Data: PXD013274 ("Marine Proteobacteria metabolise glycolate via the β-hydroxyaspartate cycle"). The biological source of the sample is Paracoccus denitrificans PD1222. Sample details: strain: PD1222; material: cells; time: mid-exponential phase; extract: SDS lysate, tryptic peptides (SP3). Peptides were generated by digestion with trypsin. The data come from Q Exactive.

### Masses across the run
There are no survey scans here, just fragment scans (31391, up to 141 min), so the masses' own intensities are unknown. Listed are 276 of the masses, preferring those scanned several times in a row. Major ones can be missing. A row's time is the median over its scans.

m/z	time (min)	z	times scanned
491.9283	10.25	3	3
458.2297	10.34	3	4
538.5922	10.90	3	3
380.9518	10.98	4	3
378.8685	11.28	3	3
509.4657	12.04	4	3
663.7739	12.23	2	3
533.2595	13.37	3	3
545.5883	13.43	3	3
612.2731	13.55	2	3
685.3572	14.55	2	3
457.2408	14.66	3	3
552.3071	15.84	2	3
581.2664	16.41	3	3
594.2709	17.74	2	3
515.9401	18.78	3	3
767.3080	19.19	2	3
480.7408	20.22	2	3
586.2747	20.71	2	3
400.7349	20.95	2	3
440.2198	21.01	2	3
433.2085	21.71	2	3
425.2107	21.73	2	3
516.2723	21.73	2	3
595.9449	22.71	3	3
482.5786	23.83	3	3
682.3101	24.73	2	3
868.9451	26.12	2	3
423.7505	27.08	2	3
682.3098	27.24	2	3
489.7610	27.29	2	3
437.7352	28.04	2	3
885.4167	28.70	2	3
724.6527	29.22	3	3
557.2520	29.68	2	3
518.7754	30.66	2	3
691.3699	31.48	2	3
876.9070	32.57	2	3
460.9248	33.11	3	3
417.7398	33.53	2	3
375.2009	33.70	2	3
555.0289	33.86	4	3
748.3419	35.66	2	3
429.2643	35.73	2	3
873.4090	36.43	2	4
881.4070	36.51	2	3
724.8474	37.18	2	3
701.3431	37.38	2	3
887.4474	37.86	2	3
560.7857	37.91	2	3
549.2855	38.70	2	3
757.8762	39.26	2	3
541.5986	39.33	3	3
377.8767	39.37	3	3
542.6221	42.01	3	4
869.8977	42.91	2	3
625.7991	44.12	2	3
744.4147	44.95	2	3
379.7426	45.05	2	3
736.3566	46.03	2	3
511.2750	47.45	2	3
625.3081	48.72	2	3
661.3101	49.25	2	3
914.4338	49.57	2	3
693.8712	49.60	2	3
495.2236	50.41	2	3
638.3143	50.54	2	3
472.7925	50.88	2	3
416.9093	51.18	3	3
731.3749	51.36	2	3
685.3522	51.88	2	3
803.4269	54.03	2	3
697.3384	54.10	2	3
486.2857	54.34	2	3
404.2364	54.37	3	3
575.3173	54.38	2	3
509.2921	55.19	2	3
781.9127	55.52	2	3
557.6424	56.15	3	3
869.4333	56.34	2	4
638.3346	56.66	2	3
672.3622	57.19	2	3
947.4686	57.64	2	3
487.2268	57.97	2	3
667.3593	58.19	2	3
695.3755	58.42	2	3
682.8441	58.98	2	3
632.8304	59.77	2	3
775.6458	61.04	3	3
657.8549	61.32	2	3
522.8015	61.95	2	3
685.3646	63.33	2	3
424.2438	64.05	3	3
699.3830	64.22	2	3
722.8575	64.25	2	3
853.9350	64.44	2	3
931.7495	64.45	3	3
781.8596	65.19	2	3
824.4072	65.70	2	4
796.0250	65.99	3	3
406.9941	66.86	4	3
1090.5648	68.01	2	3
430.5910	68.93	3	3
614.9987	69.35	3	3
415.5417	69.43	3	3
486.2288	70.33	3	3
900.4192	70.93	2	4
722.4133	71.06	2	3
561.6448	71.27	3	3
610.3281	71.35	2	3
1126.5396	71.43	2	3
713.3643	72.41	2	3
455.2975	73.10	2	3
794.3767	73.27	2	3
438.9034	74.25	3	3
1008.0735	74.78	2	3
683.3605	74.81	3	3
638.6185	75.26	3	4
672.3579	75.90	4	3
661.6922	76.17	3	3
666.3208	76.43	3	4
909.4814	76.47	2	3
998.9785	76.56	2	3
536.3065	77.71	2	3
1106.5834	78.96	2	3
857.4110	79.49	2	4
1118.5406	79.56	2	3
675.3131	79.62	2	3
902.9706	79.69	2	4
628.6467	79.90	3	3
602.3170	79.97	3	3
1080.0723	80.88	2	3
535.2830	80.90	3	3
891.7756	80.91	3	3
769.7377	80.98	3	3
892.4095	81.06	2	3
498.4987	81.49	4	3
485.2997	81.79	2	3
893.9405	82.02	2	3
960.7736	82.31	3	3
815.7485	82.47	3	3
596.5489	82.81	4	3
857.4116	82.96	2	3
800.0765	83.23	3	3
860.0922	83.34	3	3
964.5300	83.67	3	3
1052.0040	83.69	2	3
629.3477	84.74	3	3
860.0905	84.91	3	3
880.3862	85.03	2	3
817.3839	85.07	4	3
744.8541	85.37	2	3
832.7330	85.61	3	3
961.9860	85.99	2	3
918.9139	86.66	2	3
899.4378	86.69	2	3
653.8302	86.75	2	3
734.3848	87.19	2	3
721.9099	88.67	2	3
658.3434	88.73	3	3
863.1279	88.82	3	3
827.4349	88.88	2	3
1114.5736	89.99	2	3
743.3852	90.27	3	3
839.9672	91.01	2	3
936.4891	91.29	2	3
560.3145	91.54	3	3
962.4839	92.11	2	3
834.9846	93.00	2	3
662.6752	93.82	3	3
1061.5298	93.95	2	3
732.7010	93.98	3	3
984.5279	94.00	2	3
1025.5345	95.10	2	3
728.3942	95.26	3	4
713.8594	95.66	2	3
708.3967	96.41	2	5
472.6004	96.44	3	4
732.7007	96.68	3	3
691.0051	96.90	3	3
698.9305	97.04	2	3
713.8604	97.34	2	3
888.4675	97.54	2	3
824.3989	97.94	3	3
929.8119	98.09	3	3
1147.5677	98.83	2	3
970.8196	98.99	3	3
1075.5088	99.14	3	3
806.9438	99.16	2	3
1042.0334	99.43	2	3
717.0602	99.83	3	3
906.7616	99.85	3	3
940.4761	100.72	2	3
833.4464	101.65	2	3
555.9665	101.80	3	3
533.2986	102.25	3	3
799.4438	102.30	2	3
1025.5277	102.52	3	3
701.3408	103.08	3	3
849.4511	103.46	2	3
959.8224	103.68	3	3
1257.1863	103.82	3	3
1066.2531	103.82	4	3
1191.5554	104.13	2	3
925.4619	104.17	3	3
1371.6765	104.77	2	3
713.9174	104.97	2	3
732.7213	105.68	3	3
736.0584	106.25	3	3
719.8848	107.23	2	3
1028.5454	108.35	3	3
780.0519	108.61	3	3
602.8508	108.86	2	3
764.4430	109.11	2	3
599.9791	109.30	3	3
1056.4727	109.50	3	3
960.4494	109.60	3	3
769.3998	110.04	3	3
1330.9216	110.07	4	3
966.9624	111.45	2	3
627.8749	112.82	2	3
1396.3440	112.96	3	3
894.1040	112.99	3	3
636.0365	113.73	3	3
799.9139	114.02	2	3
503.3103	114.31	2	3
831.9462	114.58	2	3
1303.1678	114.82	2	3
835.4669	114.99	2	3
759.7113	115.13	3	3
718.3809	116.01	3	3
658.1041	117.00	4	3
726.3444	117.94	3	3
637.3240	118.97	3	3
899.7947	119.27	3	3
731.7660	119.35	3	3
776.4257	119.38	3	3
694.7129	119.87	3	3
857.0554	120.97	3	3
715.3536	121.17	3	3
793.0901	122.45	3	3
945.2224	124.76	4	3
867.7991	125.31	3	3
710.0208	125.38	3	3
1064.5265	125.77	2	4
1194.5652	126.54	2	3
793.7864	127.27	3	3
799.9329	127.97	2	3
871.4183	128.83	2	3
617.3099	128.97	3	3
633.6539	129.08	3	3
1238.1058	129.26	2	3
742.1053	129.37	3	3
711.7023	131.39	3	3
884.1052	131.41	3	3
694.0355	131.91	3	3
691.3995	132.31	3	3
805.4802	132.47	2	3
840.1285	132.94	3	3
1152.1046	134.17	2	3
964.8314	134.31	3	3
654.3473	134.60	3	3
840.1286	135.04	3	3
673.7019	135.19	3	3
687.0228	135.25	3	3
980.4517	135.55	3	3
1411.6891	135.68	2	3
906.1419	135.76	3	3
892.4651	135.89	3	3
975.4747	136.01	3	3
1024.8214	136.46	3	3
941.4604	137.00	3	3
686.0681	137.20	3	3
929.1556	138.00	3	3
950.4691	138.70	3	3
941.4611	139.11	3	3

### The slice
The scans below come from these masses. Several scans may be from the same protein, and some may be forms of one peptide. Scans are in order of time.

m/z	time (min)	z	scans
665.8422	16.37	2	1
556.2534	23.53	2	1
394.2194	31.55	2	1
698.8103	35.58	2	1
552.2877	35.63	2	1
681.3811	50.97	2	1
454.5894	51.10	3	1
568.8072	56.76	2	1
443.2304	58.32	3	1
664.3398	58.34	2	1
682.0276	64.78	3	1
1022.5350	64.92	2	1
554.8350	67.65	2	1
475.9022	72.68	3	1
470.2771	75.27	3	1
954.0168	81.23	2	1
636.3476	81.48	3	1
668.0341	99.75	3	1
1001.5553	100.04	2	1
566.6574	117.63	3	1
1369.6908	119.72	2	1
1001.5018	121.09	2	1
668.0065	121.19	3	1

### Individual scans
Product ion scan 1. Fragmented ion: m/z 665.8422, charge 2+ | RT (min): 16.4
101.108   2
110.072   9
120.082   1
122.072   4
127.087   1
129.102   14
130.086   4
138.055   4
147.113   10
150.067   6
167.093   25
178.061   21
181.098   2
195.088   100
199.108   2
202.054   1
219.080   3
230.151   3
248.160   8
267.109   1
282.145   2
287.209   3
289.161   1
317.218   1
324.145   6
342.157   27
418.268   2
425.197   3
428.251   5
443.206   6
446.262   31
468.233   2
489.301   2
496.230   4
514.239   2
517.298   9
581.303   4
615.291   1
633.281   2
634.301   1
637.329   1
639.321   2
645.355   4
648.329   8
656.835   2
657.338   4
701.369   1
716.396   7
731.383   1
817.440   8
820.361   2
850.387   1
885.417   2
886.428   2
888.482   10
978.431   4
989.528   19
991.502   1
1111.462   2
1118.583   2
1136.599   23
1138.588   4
Peptide call: GHFTATAQAPTTK, probability 0.99
Matched peaks: 101.108: Imm-K | 110.072: Imm-H | 120.082: Imm-F | 129.102: y1-H2O | 130.086: y1-NH3 | 147.113: y1 | 167.093: a2 | 181.098: PT-H2O internal | 195.088: b2 | 199.108: PT internal | 230.151: y2-H2O | 248.160: y2 | 324.145: b3-H2O | 342.157: b3 | 425.197: b4-H2O | 428.251: y4-H2O | 443.206: b4 | 446.262: y4 | 496.230: b5-H2O | 514.239: b5 | 517.298: y5 | 615.291: b6 | 637.329: y12++ | 645.355: y6 | 656.835: parent-H2O++ | 716.396: y7 | 817.440: y8 | 885.417: b9 | 886.428: b9 isotope | 888.482: y9 | 989.528: y10 | 1118.583: y11-H2O | 1136.599: y11

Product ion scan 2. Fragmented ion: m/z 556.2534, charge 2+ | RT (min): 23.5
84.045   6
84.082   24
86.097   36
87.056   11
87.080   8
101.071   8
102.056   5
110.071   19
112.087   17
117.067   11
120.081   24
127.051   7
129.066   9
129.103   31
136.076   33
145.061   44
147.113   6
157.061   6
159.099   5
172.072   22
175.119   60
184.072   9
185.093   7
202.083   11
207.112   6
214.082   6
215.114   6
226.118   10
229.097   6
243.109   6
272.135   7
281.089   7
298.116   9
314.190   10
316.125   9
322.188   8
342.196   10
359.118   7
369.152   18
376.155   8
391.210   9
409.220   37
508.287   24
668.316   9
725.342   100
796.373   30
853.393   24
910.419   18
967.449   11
Peptide call: SGGGGAGC[Carbamidomethyl]VSFR, probability 0.99
Matched peaks: 101.071: GA-CO internal | 112.087: Imm-R-NH3 | 117.067: a2 | 120.081: Imm-F | 127.051: b2-H2O | 129.066: GA internal | 145.061: b2 | 172.072: GGG internal | 175.119: y1 | 184.072: b3-H2O | 202.083: b3 | 243.109: GGGA internal | 298.116: b5-H2O | 316.125: b5 | 322.188: y2 | 369.152: b6-H2O | 391.210: y3-H2O | 409.220: y3 | 508.287: y4 | 668.316: y5 | 725.342: y6 | 796.373: y7 | 853.393: y8 | 910.419: y9 | 967.449: y10

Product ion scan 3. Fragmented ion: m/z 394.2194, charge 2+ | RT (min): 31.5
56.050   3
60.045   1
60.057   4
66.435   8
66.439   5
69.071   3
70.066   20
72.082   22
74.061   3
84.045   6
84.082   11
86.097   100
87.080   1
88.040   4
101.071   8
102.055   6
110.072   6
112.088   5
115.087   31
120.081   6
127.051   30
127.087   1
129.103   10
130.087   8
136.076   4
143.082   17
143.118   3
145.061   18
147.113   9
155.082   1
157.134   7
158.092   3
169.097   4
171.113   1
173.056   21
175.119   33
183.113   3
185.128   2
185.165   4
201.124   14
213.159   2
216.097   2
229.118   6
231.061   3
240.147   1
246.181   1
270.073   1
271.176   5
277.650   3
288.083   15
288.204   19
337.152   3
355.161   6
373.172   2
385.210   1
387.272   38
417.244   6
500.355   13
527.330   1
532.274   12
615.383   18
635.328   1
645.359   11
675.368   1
Peptide call: GDDIVLR, probability 0.70
Matched peaks: 72.082: Imm-V | 86.097: Imm-L/I | 88.040: Imm-D | 112.088: Imm-R-NH3 | 145.061: a2 | 158.092: y1-NH3 | 173.056: b2 | 175.119: y1 | 185.165: IV-CO internal | 201.124: DI-CO internal | 213.159: IV internal | 229.118: DI internal | 231.061: DD internal | 270.073: b3-H2O | 271.176: y2-NH3 | 288.083: b3 | 288.204: y2 | 385.210: parent-H2O++ | 387.272: y3 | 500.355: y4 | 615.383: y5

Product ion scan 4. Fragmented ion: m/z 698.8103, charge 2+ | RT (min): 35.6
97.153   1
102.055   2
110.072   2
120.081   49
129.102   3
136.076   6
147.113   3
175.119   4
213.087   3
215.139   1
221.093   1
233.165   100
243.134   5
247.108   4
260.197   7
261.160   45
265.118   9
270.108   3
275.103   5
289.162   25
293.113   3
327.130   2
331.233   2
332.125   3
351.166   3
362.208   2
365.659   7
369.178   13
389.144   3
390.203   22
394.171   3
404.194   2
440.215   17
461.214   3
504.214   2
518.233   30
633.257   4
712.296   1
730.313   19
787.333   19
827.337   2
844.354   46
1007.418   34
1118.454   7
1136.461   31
Peptide call: FIEYGGPDGGDGGR, probability 0.99
Matched peaks: 102.055: Imm-E | 120.081: Imm-F | 136.076: Imm-Y | 175.119: y1 | 213.087: PD internal | 215.139: IE-CO internal | 221.093: YG internal | 233.165: a2 | 243.134: IE internal | 261.160: b2 | 265.118: EY-CO internal | 270.108: GPD internal | 275.103: EY-H2O internal | 289.162: y3 | 293.113: EY internal | 327.130: GGPD internal | 362.208: a3 | 365.659: y8++ | 390.203: b3 | 394.171: y9++ | 404.194: y4 | 461.214: y5 | 504.214: y11++ | 518.233: y6 | 633.257: y7 | 712.296: y8-H2O | 730.313: y8 | 787.333: y9 | 827.337: y10-NH3 | 844.354: y10 | 1007.418: y11 | 1118.454: y12-H2O | 1136.461: y12

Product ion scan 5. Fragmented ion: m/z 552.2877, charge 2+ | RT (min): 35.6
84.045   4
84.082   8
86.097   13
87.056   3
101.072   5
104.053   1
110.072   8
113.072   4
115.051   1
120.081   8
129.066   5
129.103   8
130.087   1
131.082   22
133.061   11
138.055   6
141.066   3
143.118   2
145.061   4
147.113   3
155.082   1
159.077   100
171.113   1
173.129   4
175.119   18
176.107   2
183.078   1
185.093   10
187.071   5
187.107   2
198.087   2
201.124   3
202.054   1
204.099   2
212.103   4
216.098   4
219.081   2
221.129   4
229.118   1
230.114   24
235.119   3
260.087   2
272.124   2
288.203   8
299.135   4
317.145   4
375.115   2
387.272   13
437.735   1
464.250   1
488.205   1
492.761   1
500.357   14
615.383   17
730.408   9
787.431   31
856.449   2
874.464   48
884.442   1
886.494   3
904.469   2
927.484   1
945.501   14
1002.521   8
Peptide call: TGASGDDIVLR, probability 0.99
Matched peaks: 86.097: Imm-L/I | 101.072: GA-CO internal | 129.066: GA internal | 131.082: a2 | 141.066: b2-H2O | 145.061: SG internal | 159.077: b2 | 175.119: y1 | 198.087: GAS-H2O internal | 201.124: DI-CO internal | 212.103: b3-H2O | 216.098: GAS internal | 229.118: DI internal | 230.114: b3 | 260.087: SGD internal | 288.203: y2 | 299.135: b4-H2O | 317.145: b4 | 375.115: SGDD internal | 387.272: y3 | 437.735: y8++ | 464.250: y9-H2O++ | 492.761: y10-H2O++ | 500.357: y4 | 615.383: y5 | 730.408: y6 | 787.431: y7 | 856.449: y8-H2O | 874.464: y8 | 927.484: y9-H2O | 945.501: y9 | 1002.521: y10

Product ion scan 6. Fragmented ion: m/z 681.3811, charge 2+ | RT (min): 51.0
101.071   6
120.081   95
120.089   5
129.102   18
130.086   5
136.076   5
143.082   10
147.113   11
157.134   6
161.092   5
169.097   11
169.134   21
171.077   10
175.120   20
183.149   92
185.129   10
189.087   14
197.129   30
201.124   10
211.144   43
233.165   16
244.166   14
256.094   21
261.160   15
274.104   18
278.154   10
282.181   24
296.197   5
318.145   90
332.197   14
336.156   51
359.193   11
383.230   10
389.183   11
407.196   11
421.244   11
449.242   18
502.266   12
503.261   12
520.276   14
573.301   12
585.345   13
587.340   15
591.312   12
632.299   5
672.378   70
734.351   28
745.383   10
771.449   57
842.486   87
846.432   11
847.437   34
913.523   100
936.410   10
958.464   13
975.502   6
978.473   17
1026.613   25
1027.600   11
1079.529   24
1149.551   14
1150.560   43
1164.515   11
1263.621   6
Peptide call: STFLAAVSNARPK, probability 0.99
Matched peaks: 120.081: Imm-F | 129.102: y1-H2O | 130.086: y1-NH3 | 143.082: AA internal | 147.113: y1 | 157.134: LA-CO internal | 161.092: a2 | 171.077: b2-H2O | 185.129: LA internal | 189.087: b2 | 233.165: FL-CO internal | 244.166: y2 | 261.160: FL internal | 318.145: b3-H2O | 332.197: FLA internal | 336.156: b3 | 421.244: a4 | 449.242: b4 | 502.266: b5-H2O | 520.276: b5 | 573.301: b6-H2O | 585.345: y5 | 587.340: y11++ | 591.312: b6 | 672.378: y6 | 771.449: y7 | 842.486: y8 | 913.523: y9 | 1026.613: y10

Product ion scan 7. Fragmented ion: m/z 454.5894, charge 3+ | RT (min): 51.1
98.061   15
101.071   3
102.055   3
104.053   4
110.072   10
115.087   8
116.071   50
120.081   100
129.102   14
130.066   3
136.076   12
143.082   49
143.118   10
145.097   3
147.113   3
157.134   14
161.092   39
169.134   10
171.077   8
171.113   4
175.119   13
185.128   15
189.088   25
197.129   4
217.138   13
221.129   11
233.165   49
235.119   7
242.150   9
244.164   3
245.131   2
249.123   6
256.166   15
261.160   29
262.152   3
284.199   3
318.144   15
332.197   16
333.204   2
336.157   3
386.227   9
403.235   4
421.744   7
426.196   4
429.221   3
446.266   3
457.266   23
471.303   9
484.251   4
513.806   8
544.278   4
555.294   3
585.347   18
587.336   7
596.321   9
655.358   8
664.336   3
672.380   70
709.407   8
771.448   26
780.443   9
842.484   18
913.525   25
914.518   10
The same neutral mass as scan 6, at another charge and at about the same time. The peaks in common include scan 6's y1, y2, y5, y6, y7, y8, y9 and y11++.
Peptide call: STFLAAVSNARPK, probability 0.99
Matched peaks: 115.087: AA-CO internal | 120.081: Imm-F | 129.102: y1-H2O | 143.082: AA internal | 143.118: AV-CO internal | 147.113: y1 | 157.134: LA-CO internal | 161.092: a2 | 171.077: b2-H2O | 171.113: AV internal | 185.128: LA internal | 189.088: b2 | 221.129: TF-CO internal | 233.165: FL-CO internal | 242.150: AAV internal | 244.164: y2 | 249.123: TF internal | 256.166: LAA internal | 261.160: FL internal | 318.144: b3-H2O | 332.197: FLA internal | 336.157: b3 | 386.227: y7++ | 403.235: FLAA internal | 421.744: y8++ | 429.221: SNAR internal | 457.266: y9++ | 471.303: y4 | 513.806: y10++ | 585.347: y5 | 587.336: y11++ | 655.358: y6-NH3 | 672.380: y6 | 771.448: y7 | 842.484: y8 | 913.525: y9

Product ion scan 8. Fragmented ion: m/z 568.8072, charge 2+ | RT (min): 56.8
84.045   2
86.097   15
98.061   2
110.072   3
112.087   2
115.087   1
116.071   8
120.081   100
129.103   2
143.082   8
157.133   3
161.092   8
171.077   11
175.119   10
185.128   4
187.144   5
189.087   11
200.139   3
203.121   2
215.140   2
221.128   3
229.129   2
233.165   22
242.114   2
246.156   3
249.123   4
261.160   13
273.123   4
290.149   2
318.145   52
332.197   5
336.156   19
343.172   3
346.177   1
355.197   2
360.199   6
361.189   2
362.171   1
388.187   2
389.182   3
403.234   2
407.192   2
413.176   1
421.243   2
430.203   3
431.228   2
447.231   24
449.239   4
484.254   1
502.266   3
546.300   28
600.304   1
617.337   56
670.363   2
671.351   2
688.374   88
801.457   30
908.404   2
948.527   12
Relative to scan 7, the neutral mass is about 225.15 Da lighter. The peaks in common include that scan's b2 and b3. Shifted by that mass: scan 7's y4 to 246.156 (y2 here), y5 to 360.199 (y3 here), y6 to 447.231 (y4 here), y7 to 546.300 (y5 here), y8 to 617.337 (y6 here).
Peptide call: STFLAAVSNAR, probability 0.99
Matched peaks: 86.097: Imm-L/I | 112.087: Imm-R-NH3 | 115.087: AA-CO internal | 120.081: Imm-F | 143.082: AA internal | 157.133: LA-CO internal | 161.092: a2 | 171.077: b2-H2O | 175.119: y1 | 185.128: LA internal | 189.087: b2 | 221.128: TF-CO internal | 229.129: y2-NH3 | 233.165: FL-CO internal | 246.156: y2 | 249.123: TF internal | 261.160: FL internal | 318.145: b3-H2O | 332.197: FLA internal | 336.156: b3 | 343.172: y3-NH3 | 360.199: y3 | 403.234: FLAA internal | 421.243: a4 | 430.203: y4-NH3 | 431.228: b4-H2O | 447.231: y4 | 449.239: b4 | 502.266: b5-H2O | 546.300: y5 | 617.337: y6 | 670.363: y7-H2O | 671.351: y7-NH3 | 688.374: y7 | 801.457: y8 | 948.527: y9

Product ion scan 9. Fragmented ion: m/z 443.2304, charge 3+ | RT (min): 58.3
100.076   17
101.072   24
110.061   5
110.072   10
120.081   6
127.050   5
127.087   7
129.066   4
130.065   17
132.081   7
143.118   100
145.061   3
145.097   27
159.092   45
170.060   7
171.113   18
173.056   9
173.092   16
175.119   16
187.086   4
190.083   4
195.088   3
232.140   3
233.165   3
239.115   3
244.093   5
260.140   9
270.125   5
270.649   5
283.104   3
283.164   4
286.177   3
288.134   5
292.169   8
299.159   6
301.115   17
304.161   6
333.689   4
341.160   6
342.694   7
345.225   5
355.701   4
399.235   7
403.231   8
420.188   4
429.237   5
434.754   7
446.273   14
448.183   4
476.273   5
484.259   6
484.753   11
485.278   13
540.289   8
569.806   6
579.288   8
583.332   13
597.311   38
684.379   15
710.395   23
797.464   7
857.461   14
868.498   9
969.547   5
Peptide call: GLGDQFLGHVER, probability 0.99
Matched peaks: 101.072: Imm-Q | 110.072: Imm-H | 120.081: Imm-F | 143.118: a2 | 145.061: GD-CO internal | 171.113: b2 | 173.056: GD internal | 175.119: y1 | 195.088: GH internal | 244.093: DQ internal | 270.649: y4++ | 299.159: y5++ | 301.115: GDQ internal | 304.161: y2 | 355.701: y6++ | 403.231: y3 | 429.237: y7++ | 448.183: GDQF internal | 484.259: y8-H2O++ | 484.753: y8-NH3++ | 540.289: y4 | 579.288: y10++ | 597.311: y5 | 710.395: y6 | 857.461: y7
Probable co-eluting peptide: ATWTALTHTIGR (3+, m/z 443.24): 173.092: b2 | 232.140: y2 | 345.225: y3 | 446.273: y4 | 583.332: y5 | 684.379: y6 | 797.464: y7 | 868.498: y8 | 969.547: y9

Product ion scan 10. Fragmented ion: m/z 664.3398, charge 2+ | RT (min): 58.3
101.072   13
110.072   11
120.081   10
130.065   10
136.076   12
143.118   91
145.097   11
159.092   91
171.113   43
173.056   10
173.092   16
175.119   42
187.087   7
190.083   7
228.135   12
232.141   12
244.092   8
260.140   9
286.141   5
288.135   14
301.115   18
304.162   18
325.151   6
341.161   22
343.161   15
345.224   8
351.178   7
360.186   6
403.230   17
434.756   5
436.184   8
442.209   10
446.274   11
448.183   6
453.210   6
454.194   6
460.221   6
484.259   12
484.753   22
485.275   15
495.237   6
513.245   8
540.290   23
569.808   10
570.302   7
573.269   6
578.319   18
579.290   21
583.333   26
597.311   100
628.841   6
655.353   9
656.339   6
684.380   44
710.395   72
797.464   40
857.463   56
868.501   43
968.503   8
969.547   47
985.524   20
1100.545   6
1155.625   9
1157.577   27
The same neutral mass as scan 9, in a different charge state and at about the same time. Shared peaks include scan 9's y1, y2, y3, y4, y5, y6, y7 and y10++.
Peptide call: GLGDQFLGHVER, probability 0.99
Matched peaks: 101.072: Imm-Q | 110.072: Imm-H | 120.081: Imm-F | 143.118: a2 | 171.113: b2 | 173.056: GD internal | 175.119: y1 | 228.135: b3 | 244.092: DQ internal | 286.141: LGD internal | 301.115: GDQ internal | 304.162: y2 | 325.151: b4-H2O | 343.161: b4 | 403.230: y3 | 448.183: GDQF internal | 453.210: b5-H2O | 454.194: b5-NH3 | 484.259: y8-H2O++ | 484.753: y8-NH3++ | 540.290: y4 | 579.290: y10++ | 597.311: y5 | 710.395: y6 | 857.463: y7 | 968.503: y8-NH3 | 985.524: y8 | 1100.545: y9 | 1157.577: y10
Probable co-eluting peptide: ATWTALTHTIGR (2+, m/z 664.36): 173.092: b2 | 232.141: y2 | 345.224: y3 | 446.274: y4 | 460.221: b4 | 583.333: y5 | 684.380: y6 | 797.464: y7 | 868.501: y8 | 969.547: y9 | 1155.625: y10

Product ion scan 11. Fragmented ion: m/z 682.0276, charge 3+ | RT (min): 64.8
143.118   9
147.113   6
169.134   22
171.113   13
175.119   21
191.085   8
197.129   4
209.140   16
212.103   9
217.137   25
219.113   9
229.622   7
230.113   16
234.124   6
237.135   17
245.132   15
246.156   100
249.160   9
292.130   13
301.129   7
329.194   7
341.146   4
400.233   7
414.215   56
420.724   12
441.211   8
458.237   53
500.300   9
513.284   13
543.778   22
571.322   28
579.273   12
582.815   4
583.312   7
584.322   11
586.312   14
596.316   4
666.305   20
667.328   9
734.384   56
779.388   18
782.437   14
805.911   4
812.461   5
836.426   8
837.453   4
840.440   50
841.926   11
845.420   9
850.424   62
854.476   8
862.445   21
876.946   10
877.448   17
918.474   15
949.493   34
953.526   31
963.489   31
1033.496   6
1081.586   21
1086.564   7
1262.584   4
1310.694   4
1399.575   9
Peptide call: IMVRPNELQTQYLPDAR, probability 0.99
Matched peaks: 175.119: y1 | 212.103: PN internal | 217.137: a2 | 229.622: y4++ | 230.113: QT internal | 245.132: b2 | 246.156: y2 | 292.130: QY internal | 341.146: PNE internal | 420.724: b7++ | 441.211: y4-NH3 | 458.237: y4 | 500.300: b4 | 571.322: y5 | 582.815: b10-H2O++ | 583.312: b10-NH3++ | 734.384: y6 | 840.440: b7 | 845.420: y7-NH3 | 862.445: y7 | 953.526: b8 | 963.489: y8 | 1081.586: b9 | 1310.694: b11

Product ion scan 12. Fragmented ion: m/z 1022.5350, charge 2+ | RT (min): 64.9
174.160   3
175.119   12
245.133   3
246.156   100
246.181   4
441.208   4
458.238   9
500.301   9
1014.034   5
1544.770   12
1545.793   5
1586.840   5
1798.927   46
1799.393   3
Same neutral mass as scan 11, in a different charge state and at about the same time. The peaks in common include scan 11's b2, b4, y1, y2 and y4.
Peptide call: IMVRPNELQTQYLPDAR, probability 0.90
Matched peaks: 175.119: y1 | 245.133: b2 | 246.156: y2 | 441.208: y4-NH3 | 458.238: y4 | 500.301: b4 | 1014.034: parent-NH3++ | 1544.770: y13 | 1586.840: b13 | 1798.927: b15

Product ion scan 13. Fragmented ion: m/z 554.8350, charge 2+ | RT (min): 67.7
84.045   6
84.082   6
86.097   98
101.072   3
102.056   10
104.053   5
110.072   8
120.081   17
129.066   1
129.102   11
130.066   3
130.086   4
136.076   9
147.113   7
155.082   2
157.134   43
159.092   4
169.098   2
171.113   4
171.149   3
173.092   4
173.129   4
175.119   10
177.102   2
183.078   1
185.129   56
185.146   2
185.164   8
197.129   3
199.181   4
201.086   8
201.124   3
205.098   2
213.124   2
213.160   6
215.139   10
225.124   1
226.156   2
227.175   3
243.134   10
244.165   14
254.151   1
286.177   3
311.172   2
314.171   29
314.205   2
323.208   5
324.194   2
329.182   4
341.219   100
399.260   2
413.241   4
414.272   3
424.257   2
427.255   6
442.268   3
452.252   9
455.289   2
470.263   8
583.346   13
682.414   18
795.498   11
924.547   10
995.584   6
Peptide call: LAELVIEPPK, probability 0.99
Matched peaks: 84.045: Imm-E-H2O | 84.082: Imm-K-NH3 | 86.097: Imm-L/I | 102.056: Imm-E | 129.102: y1-H2O | 130.086: y1-NH3 | 147.113: y1 | 157.134: a2 | 173.092: AE-CO internal | 183.078: AE-H2O internal | 185.129: b2 | 185.164: LV-CO internal | 201.086: AE internal | 213.160: LV internal | 215.139: EL-CO internal | 225.124: EL-H2O internal | 226.156: y2-H2O | 243.134: EL internal | 244.165: y2 | 286.177: a3 | 314.171: b3 | 323.208: y3-H2O | 324.194: y3-NH3 | 341.219: y3 | 399.260: a4 | 413.241: AELV internal | 427.255: b4 | 452.252: y4-H2O | 455.289: ELVI internal | 470.263: y4 | 583.346: y5 | 682.414: y6 | 795.498: y7 | 924.547: y8 | 995.584: y9

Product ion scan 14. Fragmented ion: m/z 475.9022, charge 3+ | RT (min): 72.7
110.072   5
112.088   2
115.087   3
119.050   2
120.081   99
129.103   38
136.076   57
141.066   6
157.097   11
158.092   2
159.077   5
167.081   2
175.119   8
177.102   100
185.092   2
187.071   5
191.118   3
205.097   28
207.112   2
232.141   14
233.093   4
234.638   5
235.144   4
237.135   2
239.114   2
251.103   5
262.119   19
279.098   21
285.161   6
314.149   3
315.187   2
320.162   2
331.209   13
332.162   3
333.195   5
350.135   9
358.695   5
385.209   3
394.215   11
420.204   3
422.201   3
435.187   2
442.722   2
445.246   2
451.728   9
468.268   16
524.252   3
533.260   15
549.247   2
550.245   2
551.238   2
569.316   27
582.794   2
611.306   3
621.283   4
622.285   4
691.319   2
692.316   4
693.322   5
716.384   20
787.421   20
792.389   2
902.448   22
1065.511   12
Peptide call: GFGVYDAFTHVGR, probability 0.99
Matched peaks: 110.072: Imm-H | 112.088: Imm-R-NH3 | 120.081: Imm-F | 129.103: GV-CO internal | 136.076: Imm-Y | 157.097: GV internal | 158.092: y1-NH3 | 159.077: DA-CO internal | 175.119: y1 | 177.102: a2 | 187.071: DA internal | 205.097: b2 | 232.141: y2 | 234.638: y4++ | 237.135: HV internal | 239.114: TH internal | 251.103: YD-CO internal | 262.119: b3 | 279.098: YD internal | 285.161: y5++ | 320.162: GVY internal | 331.209: y3 | 350.135: YDA internal | 358.695: y6++ | 385.209: y7-H2O++ | 394.215: y7++ | 435.187: GVYD internal | 442.722: y8-H2O++ | 451.728: y8++ | 468.268: y4 | 524.252: b5 | 533.260: y9++ | 569.316: y5 | 582.794: y10++ | 611.306: y11++ | 716.384: y6 | 787.421: y7 | 902.448: y8 | 1065.511: y9

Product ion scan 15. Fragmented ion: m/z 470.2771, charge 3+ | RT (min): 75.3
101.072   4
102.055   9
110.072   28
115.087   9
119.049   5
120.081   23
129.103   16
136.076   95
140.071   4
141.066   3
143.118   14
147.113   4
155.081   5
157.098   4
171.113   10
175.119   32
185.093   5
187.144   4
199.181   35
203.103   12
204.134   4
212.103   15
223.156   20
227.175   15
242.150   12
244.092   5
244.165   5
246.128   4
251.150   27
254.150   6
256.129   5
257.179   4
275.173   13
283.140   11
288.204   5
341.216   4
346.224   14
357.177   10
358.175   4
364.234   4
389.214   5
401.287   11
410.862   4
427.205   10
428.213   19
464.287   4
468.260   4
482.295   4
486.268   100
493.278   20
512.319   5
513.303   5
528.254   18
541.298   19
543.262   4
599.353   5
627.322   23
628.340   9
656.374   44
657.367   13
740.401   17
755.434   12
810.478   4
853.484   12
Peptide call: LIADAGLVGLPNAGK, probability 0.99
Matched peaks: 129.103: y1-H2O | 147.113: y1 | 199.181: a2 | 204.134: y2 | 227.175: b2 | 242.150: AGL internal | 244.092: DAG internal | 275.173: y3 | 283.140: PNA internal | 341.216: AGLV internal | 357.177: DAGL internal | 389.214: y4 | 486.268: y5 | 513.303: a6 | 541.298: b6 | 599.353: y6 | 656.374: y7 | 755.434: y8 | 810.478: b9
Probable co-eluting peptide: HLIEYPGTILIVTHDR (4+, m/z 470.01): 175.119: y1 | 251.150: b2 | 364.234: b3 | 427.205: y3 | 493.278: b4 | 528.254: y4 | 627.322: y5 | 740.401: y6 | 853.484: y7

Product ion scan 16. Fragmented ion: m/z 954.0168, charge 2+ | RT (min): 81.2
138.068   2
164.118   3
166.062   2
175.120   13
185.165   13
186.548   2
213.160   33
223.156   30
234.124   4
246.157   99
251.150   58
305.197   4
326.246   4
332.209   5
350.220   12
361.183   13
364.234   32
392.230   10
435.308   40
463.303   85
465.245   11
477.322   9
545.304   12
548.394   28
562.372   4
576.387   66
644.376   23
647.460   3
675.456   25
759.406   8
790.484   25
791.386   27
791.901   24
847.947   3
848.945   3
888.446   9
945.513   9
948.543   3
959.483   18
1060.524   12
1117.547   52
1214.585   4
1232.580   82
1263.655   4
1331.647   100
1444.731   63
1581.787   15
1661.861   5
Peptide call: VLLHLVDGTAEDVALDAR, probability 0.99
Matched peaks: 175.120: y1 | 185.165: a2 | 213.160: b2 | 223.156: LH-CO internal | 246.157: y2 | 251.150: LH internal | 326.246: b3 | 350.220: HLV internal | 361.183: y3 | 364.234: LLH internal | 435.308: a4 | 463.303: b4 | 465.245: HLVD internal | 477.322: LLHL internal | 545.304: y5 | 548.394: a5 | 576.387: b5 | 644.376: y6 | 647.460: a6 | 675.456: b6 | 759.406: y7 | 790.484: b7 | 847.947: y16++ | 888.446: y8 | 945.513: parent-NH3++ | 948.543: b9 | 959.483: y9 | 1060.524: y10 | 1117.547: y11 | 1214.585: y12-H2O | 1232.580: y12 | 1263.655: b12 | 1331.647: y13 | 1444.731: y14 | 1581.787: y15 | 1661.861: b16

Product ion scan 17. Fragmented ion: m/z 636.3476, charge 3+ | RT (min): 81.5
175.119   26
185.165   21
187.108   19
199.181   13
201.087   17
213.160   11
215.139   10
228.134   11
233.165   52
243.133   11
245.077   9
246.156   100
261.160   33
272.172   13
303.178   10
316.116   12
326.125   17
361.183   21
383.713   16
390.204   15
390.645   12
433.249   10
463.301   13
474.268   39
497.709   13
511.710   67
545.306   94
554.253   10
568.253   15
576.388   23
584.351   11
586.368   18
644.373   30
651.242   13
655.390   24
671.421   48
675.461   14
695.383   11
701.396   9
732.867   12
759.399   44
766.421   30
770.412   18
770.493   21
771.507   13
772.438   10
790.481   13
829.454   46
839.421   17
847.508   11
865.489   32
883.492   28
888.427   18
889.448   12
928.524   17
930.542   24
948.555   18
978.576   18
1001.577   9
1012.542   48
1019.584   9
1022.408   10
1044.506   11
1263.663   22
Same neutral mass as scan 16, in a different charge state and at about the same time. Shared peaks include that scan's b9, b12, y1, y2, y3, y5, y6 and y7.
Peptide call: VLLHLVDGTAEDVALDAR, probability 0.99
Matched peaks: 175.119: y1 | 185.165: a2 | 201.087: AE internal | 213.160: b2 | 245.077: ED internal | 246.156: y2 | 316.116: AED internal | 361.183: y3 | 463.301: b4 | 474.268: y4 | 545.306: y5 | 576.388: b5 | 644.373: y6 | 675.461: b6 | 759.399: y7 | 790.481: b7 | 839.421: y16-NH3++ | 847.508: b8 | 930.542: b9-H2O | 948.555: b9 | 1001.577: b10-H2O | 1019.584: b10 | 1263.663: b12
Probable co-eluting peptide: FLELDAAQLPR (2+, m/z 636.85): 261.160: b2 | 272.172: y2 | 390.204: b3 | 584.351: y5 | 655.390: y6 | 770.412: y7 | 1012.542: y9

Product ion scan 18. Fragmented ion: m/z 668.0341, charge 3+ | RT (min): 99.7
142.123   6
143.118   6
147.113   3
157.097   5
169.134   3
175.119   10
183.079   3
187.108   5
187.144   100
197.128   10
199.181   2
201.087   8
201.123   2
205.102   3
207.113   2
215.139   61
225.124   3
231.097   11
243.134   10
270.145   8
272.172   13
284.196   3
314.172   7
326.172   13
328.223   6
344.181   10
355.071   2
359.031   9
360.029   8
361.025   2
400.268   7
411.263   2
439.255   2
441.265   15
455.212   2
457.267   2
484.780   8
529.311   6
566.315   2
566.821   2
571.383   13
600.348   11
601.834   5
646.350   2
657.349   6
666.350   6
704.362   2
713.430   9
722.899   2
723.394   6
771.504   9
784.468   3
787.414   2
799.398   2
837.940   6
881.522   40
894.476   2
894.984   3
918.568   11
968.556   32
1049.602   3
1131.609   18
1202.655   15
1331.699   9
Peptide call: TILTELEAYSPALAEKPR, probability 0.99
Matched peaks: 175.119: y1 | 183.079: EA-H2O internal | 187.144: a2 | 197.128: b2-H2O | 201.087: EA internal | 215.139: b2 | 225.124: EL-H2O internal | 231.097: TE internal | 243.134: EL internal | 272.172: y2 | 314.172: LEA internal | 326.172: LTE-H2O internal | 328.223: b3 | 344.181: LTE internal | 400.268: y3 | 411.263: b4-H2O | 441.265: y8++ | 457.267: ILTE internal | 484.780: y9++ | 529.311: y4 | 566.315: y10++ | 566.821: y10++ isotope | 600.348: y5 | 601.834: y11++ | 657.349: y12-H2O++ | 666.350: y12++ | 713.430: y6 | 722.899: y13++ | 784.468: y7 | 787.414: y14++ | 837.940: y15++ | 881.522: y8 | 894.476: y16++ | 894.984: y16++ isotope | 968.556: y9 | 1131.609: y10 | 1202.655: y11 | 1331.699: y12

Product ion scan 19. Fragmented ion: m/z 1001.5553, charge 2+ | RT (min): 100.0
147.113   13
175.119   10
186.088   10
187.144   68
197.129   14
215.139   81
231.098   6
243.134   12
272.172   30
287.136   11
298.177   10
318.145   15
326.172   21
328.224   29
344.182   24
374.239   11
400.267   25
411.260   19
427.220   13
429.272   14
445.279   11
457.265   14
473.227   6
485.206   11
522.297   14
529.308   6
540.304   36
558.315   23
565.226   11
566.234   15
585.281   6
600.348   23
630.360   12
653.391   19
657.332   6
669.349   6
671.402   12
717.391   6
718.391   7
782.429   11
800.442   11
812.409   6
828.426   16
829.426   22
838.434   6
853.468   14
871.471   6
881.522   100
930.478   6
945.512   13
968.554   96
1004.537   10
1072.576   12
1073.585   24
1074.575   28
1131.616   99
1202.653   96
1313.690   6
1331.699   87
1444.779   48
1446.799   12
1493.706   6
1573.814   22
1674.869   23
Same neutral mass as scan 18, at another charge and at about the same time. Shared peaks include that scan's y3, y4, y5, y8, y9, y10, y11 and y12.
Peptide call: TILTELEAYSPALAEKPR, probability 0.90
Matched peaks: 175.119: y1 | 187.144: a2 | 197.129: b2-H2O | 215.139: b2 | 231.098: TE internal | 243.134: EL internal | 272.172: y2 | 326.172: LTE-H2O internal | 328.224: b3 | 344.182: LTE internal | 400.267: y3 | 411.260: b4-H2O | 429.272: b4 | 457.265: ILTE internal | 473.227: TELE internal | 529.308: y4 | 540.304: b5-H2O | 558.315: b5 | 600.348: y5 | 653.391: b6-H2O | 671.402: b6 | 782.429: b7-H2O | 800.442: b7 | 829.426: y15-NH3++ | 853.468: b8-H2O | 871.471: b8 | 881.522: y8 | 968.554: y9 | 1131.616: y10 | 1202.653: y11 | 1313.690: y12-H2O | 1331.699: y12 | 1444.779: y13 | 1573.814: y14 | 1674.869: y15

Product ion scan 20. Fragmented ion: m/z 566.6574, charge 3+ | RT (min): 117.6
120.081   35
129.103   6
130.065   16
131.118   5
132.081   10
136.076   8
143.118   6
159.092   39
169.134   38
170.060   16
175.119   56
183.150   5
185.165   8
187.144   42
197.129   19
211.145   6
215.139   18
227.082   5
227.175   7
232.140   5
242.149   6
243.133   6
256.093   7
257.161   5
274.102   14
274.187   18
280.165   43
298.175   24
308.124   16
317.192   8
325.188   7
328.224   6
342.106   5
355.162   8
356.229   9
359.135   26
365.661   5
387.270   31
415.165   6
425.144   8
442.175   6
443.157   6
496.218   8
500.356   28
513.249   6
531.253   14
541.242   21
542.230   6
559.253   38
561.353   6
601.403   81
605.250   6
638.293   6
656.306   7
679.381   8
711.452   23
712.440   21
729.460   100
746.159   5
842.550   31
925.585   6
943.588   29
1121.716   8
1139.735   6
Peptide call: WGDTVPVTLQTLLVR, probability 0.99
Matched peaks: 159.092: Imm-W | 169.134: VP-CO internal | 175.119: y1 | 187.144: TL-CO internal | 197.129: VP internal | 215.139: TL internal | 227.175: LL internal | 242.149: LQ internal | 256.093: GDT-H2O internal | 257.161: y2-NH3 | 274.102: GDT internal | 274.187: y2 | 280.165: TVP-H2O internal | 298.175: TVP internal | 328.224: TLL internal | 356.229: y6-H2O++ | 359.135: b3 | 387.270: y3 | 442.175: b4-H2O | 500.356: y4 | 531.253: a5 | 541.242: b5-H2O | 559.253: b5 | 561.353: y10-H2O++ | 601.403: y5 | 638.293: b6-H2O | 656.306: b6 | 711.452: y6-H2O | 712.440: y6-NH3 | 729.460: y6 | 842.550: y7 | 925.585: y8-H2O | 943.588: y8 | 1121.716: y10-H2O

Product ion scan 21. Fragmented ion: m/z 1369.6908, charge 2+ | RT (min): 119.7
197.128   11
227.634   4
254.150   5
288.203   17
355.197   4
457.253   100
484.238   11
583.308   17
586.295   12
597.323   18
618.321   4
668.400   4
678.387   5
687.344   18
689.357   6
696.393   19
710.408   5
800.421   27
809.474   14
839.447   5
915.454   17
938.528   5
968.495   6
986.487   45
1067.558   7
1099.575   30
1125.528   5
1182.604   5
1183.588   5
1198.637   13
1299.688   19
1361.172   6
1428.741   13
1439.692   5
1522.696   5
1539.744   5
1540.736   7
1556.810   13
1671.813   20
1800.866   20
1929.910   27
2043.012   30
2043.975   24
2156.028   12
Peptide call: VPVGTEILEEDQETVIADLTEPGQR, probability 0.99
Matched peaks: 197.128: b2 | 254.150: PVG internal | 355.197: PVGT internal | 457.253: y4 | 484.238: PVGTE internal | 583.308: b6 | 586.295: y5 | 597.323: PVGTEI internal | 668.400: a7 | 678.387: b7-H2O | 687.344: y6 | 696.393: b7 | 800.421: y7 | 809.474: b8 | 915.454: y8 | 938.528: b9 | 968.495: y9-H2O | 986.487: y9 | 1067.558: b10 | 1099.575: y10 | 1182.604: b11 | 1198.637: y11 | 1299.688: y12 | 1361.172: parent-NH3++ | 1428.741: y13 | 1439.692: b13 | 1539.744: y14-NH3 | 1540.736: b14 | 1556.810: y14 | 1671.813: y15 | 1800.866: y16 | 1929.910: y17 | 2043.012: y18

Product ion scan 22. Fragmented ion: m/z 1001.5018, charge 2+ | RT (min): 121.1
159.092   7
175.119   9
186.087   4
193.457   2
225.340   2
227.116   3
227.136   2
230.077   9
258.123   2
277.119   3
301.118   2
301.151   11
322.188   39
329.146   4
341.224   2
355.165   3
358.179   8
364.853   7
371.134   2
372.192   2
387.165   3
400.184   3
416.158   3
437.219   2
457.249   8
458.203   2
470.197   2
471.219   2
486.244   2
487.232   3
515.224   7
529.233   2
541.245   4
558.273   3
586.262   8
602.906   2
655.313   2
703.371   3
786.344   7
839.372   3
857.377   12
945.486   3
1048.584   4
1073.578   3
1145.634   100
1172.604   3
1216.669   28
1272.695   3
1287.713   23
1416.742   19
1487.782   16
Peptide call: GGDVWAEAAPGLNTLIDFR, probability 0.99
Matched peaks: 159.092: Imm-W | 175.119: y1 | 230.077: b3 | 258.123: WA internal | 301.151: a4 | 322.188: y2 | 329.146: b4 | 387.165: WAE internal | 437.219: y3 | 458.203: GDVW internal | 487.232: a5 | 515.224: b5 | 586.262: b6 | 786.344: b8 | 839.372: b9-H2O | 857.377: b9 | 1048.584: y9 | 1145.634: y10 | 1216.669: y11 | 1287.713: y12 | 1416.742: y13 | 1487.782: y14

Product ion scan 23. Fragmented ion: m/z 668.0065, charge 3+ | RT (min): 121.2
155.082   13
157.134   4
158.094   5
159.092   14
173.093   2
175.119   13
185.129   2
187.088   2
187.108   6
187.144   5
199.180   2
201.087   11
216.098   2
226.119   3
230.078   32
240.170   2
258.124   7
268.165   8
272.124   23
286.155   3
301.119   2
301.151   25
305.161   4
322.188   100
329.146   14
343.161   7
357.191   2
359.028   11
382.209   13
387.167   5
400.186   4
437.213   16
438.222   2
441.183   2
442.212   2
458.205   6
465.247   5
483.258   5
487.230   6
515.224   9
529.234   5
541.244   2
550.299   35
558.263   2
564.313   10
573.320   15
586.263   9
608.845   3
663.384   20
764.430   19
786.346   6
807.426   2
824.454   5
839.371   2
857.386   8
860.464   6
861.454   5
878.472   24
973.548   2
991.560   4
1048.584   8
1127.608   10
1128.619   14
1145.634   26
Same neutral mass as scan 22, in a different charge state and at about the same time. Shared peaks include that scan's b6, b8, b9, y1, y2, y3, y9 and y10.
Peptide call: GGDVWAEAAPGLNTLIDFR, probability 0.99
Matched peaks: 155.082: PG internal | 158.094: y1-NH3 | 159.092: Imm-W | 173.093: AE-CO internal | 175.119: y1 | 201.087: AE internal | 216.098: NT internal | 226.119: APG internal | 230.078: b3 | 258.124: WA internal | 268.165: PGL internal | 272.124: GDV internal | 286.155: VW internal | 301.151: a4 | 305.161: y2-NH3 | 322.188: y2 | 329.146: b4 | 343.161: AEAA internal | 357.191: VWA internal | 382.209: PGLN internal | 387.167: WAE internal | 437.213: y3 | 458.205: GDVW internal | 483.258: PGLNT internal | 487.230: a5 | 515.224: b5 | 550.299: y4 | 564.313: y10-H2O++ | 573.320: y10++ | 586.263: b6 | 608.845: y11++ | 663.384: y5 | 764.430: y6 | 786.346: b8 | 839.371: b9-H2O | 857.386: b9 | 860.464: y7-H2O | 861.454: y7-NH3 | 878.472: y7 | 973.548: y8-H2O | 991.560: y8 | 1048.584: y9 | 1145.634: y10

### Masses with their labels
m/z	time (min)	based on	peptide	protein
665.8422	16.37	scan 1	GHFTATAQAPTTK	ABC-type transport auxiliary lipoprotein component domain-containing protein (A1B4G1)
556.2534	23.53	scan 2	SGGGGAGC[Carbamidomethyl]VSFR	obg
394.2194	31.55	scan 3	GDDIVLR (uncertain)	obg, if the peptide is right
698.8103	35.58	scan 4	FIEYGGPDGGDGGR	obg
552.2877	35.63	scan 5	TGASGDDIVLR	obg
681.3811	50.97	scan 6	STFLAAVSNARPK	obg
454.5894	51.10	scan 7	STFLAAVSNARPK	obg
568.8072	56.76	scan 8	STFLAAVSNAR	obg
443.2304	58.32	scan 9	GLGDQFLGHVER	obg
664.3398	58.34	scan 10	GLGDQFLGHVER	obg
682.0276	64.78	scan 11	IMVRPNELQTQYLPDAR	ABC-type transport auxiliary lipoprotein component domain-containing protein (A1B4G1)
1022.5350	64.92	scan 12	IMVRPNELQTQYLPDAR	ABC-type transport auxiliary lipoprotein component domain-containing protein (A1B4G1)
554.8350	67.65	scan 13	LAELVIEPPK	ABC-type transport auxiliary lipoprotein component domain-containing protein (A1B4G1)
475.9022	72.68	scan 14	GFGVYDAFTHVGR	ABC-type transport auxiliary lipoprotein component domain-containing protein (A1B4G1)
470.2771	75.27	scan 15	LIADAGLVGLPNAGK	obg
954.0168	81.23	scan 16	VLLHLVDGTAEDVALDAR	obg
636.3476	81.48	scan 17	VLLHLVDGTAEDVALDAR	obg
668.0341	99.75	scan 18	TILTELEAYSPALAEKPR	obg
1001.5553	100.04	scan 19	TILTELEAYSPALAEKPR	obg
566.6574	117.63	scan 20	WGDTVPVTLQTLLVR	ABC-type transport auxiliary lipoprotein component domain-containing protein (A1B4G1)
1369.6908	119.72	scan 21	VPVGTEILEEDQETVIADLTEPGQR	obg
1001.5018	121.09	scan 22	GGDVWAEAAPGLNTLIDFR	obg
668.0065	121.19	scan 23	GGDVWAEAAPGLNTLIDFR	obg

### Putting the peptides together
- Scans 1, 11, 12, 13, 14 and 20: 5 peptides of ABC-type transport auxiliary lipoprotein component domain-containing protein (Pden_2314, A1B4G1). These scans cover residues 49-58, 68-112 and 161-173 of its 208 residues.
- Scans 2, 4, 5, 6, 7, 8, 9, 10, 15, 16, 17, 18, 19, 21, 22 and 23: 11 peptides of GTPase Obg (obg, A1B9C8). These scans cover residues 13-24, 28-60, 79-114, 158-185, 225-236 and 239-274 of its 343 residues. Scan 3 may belong here too.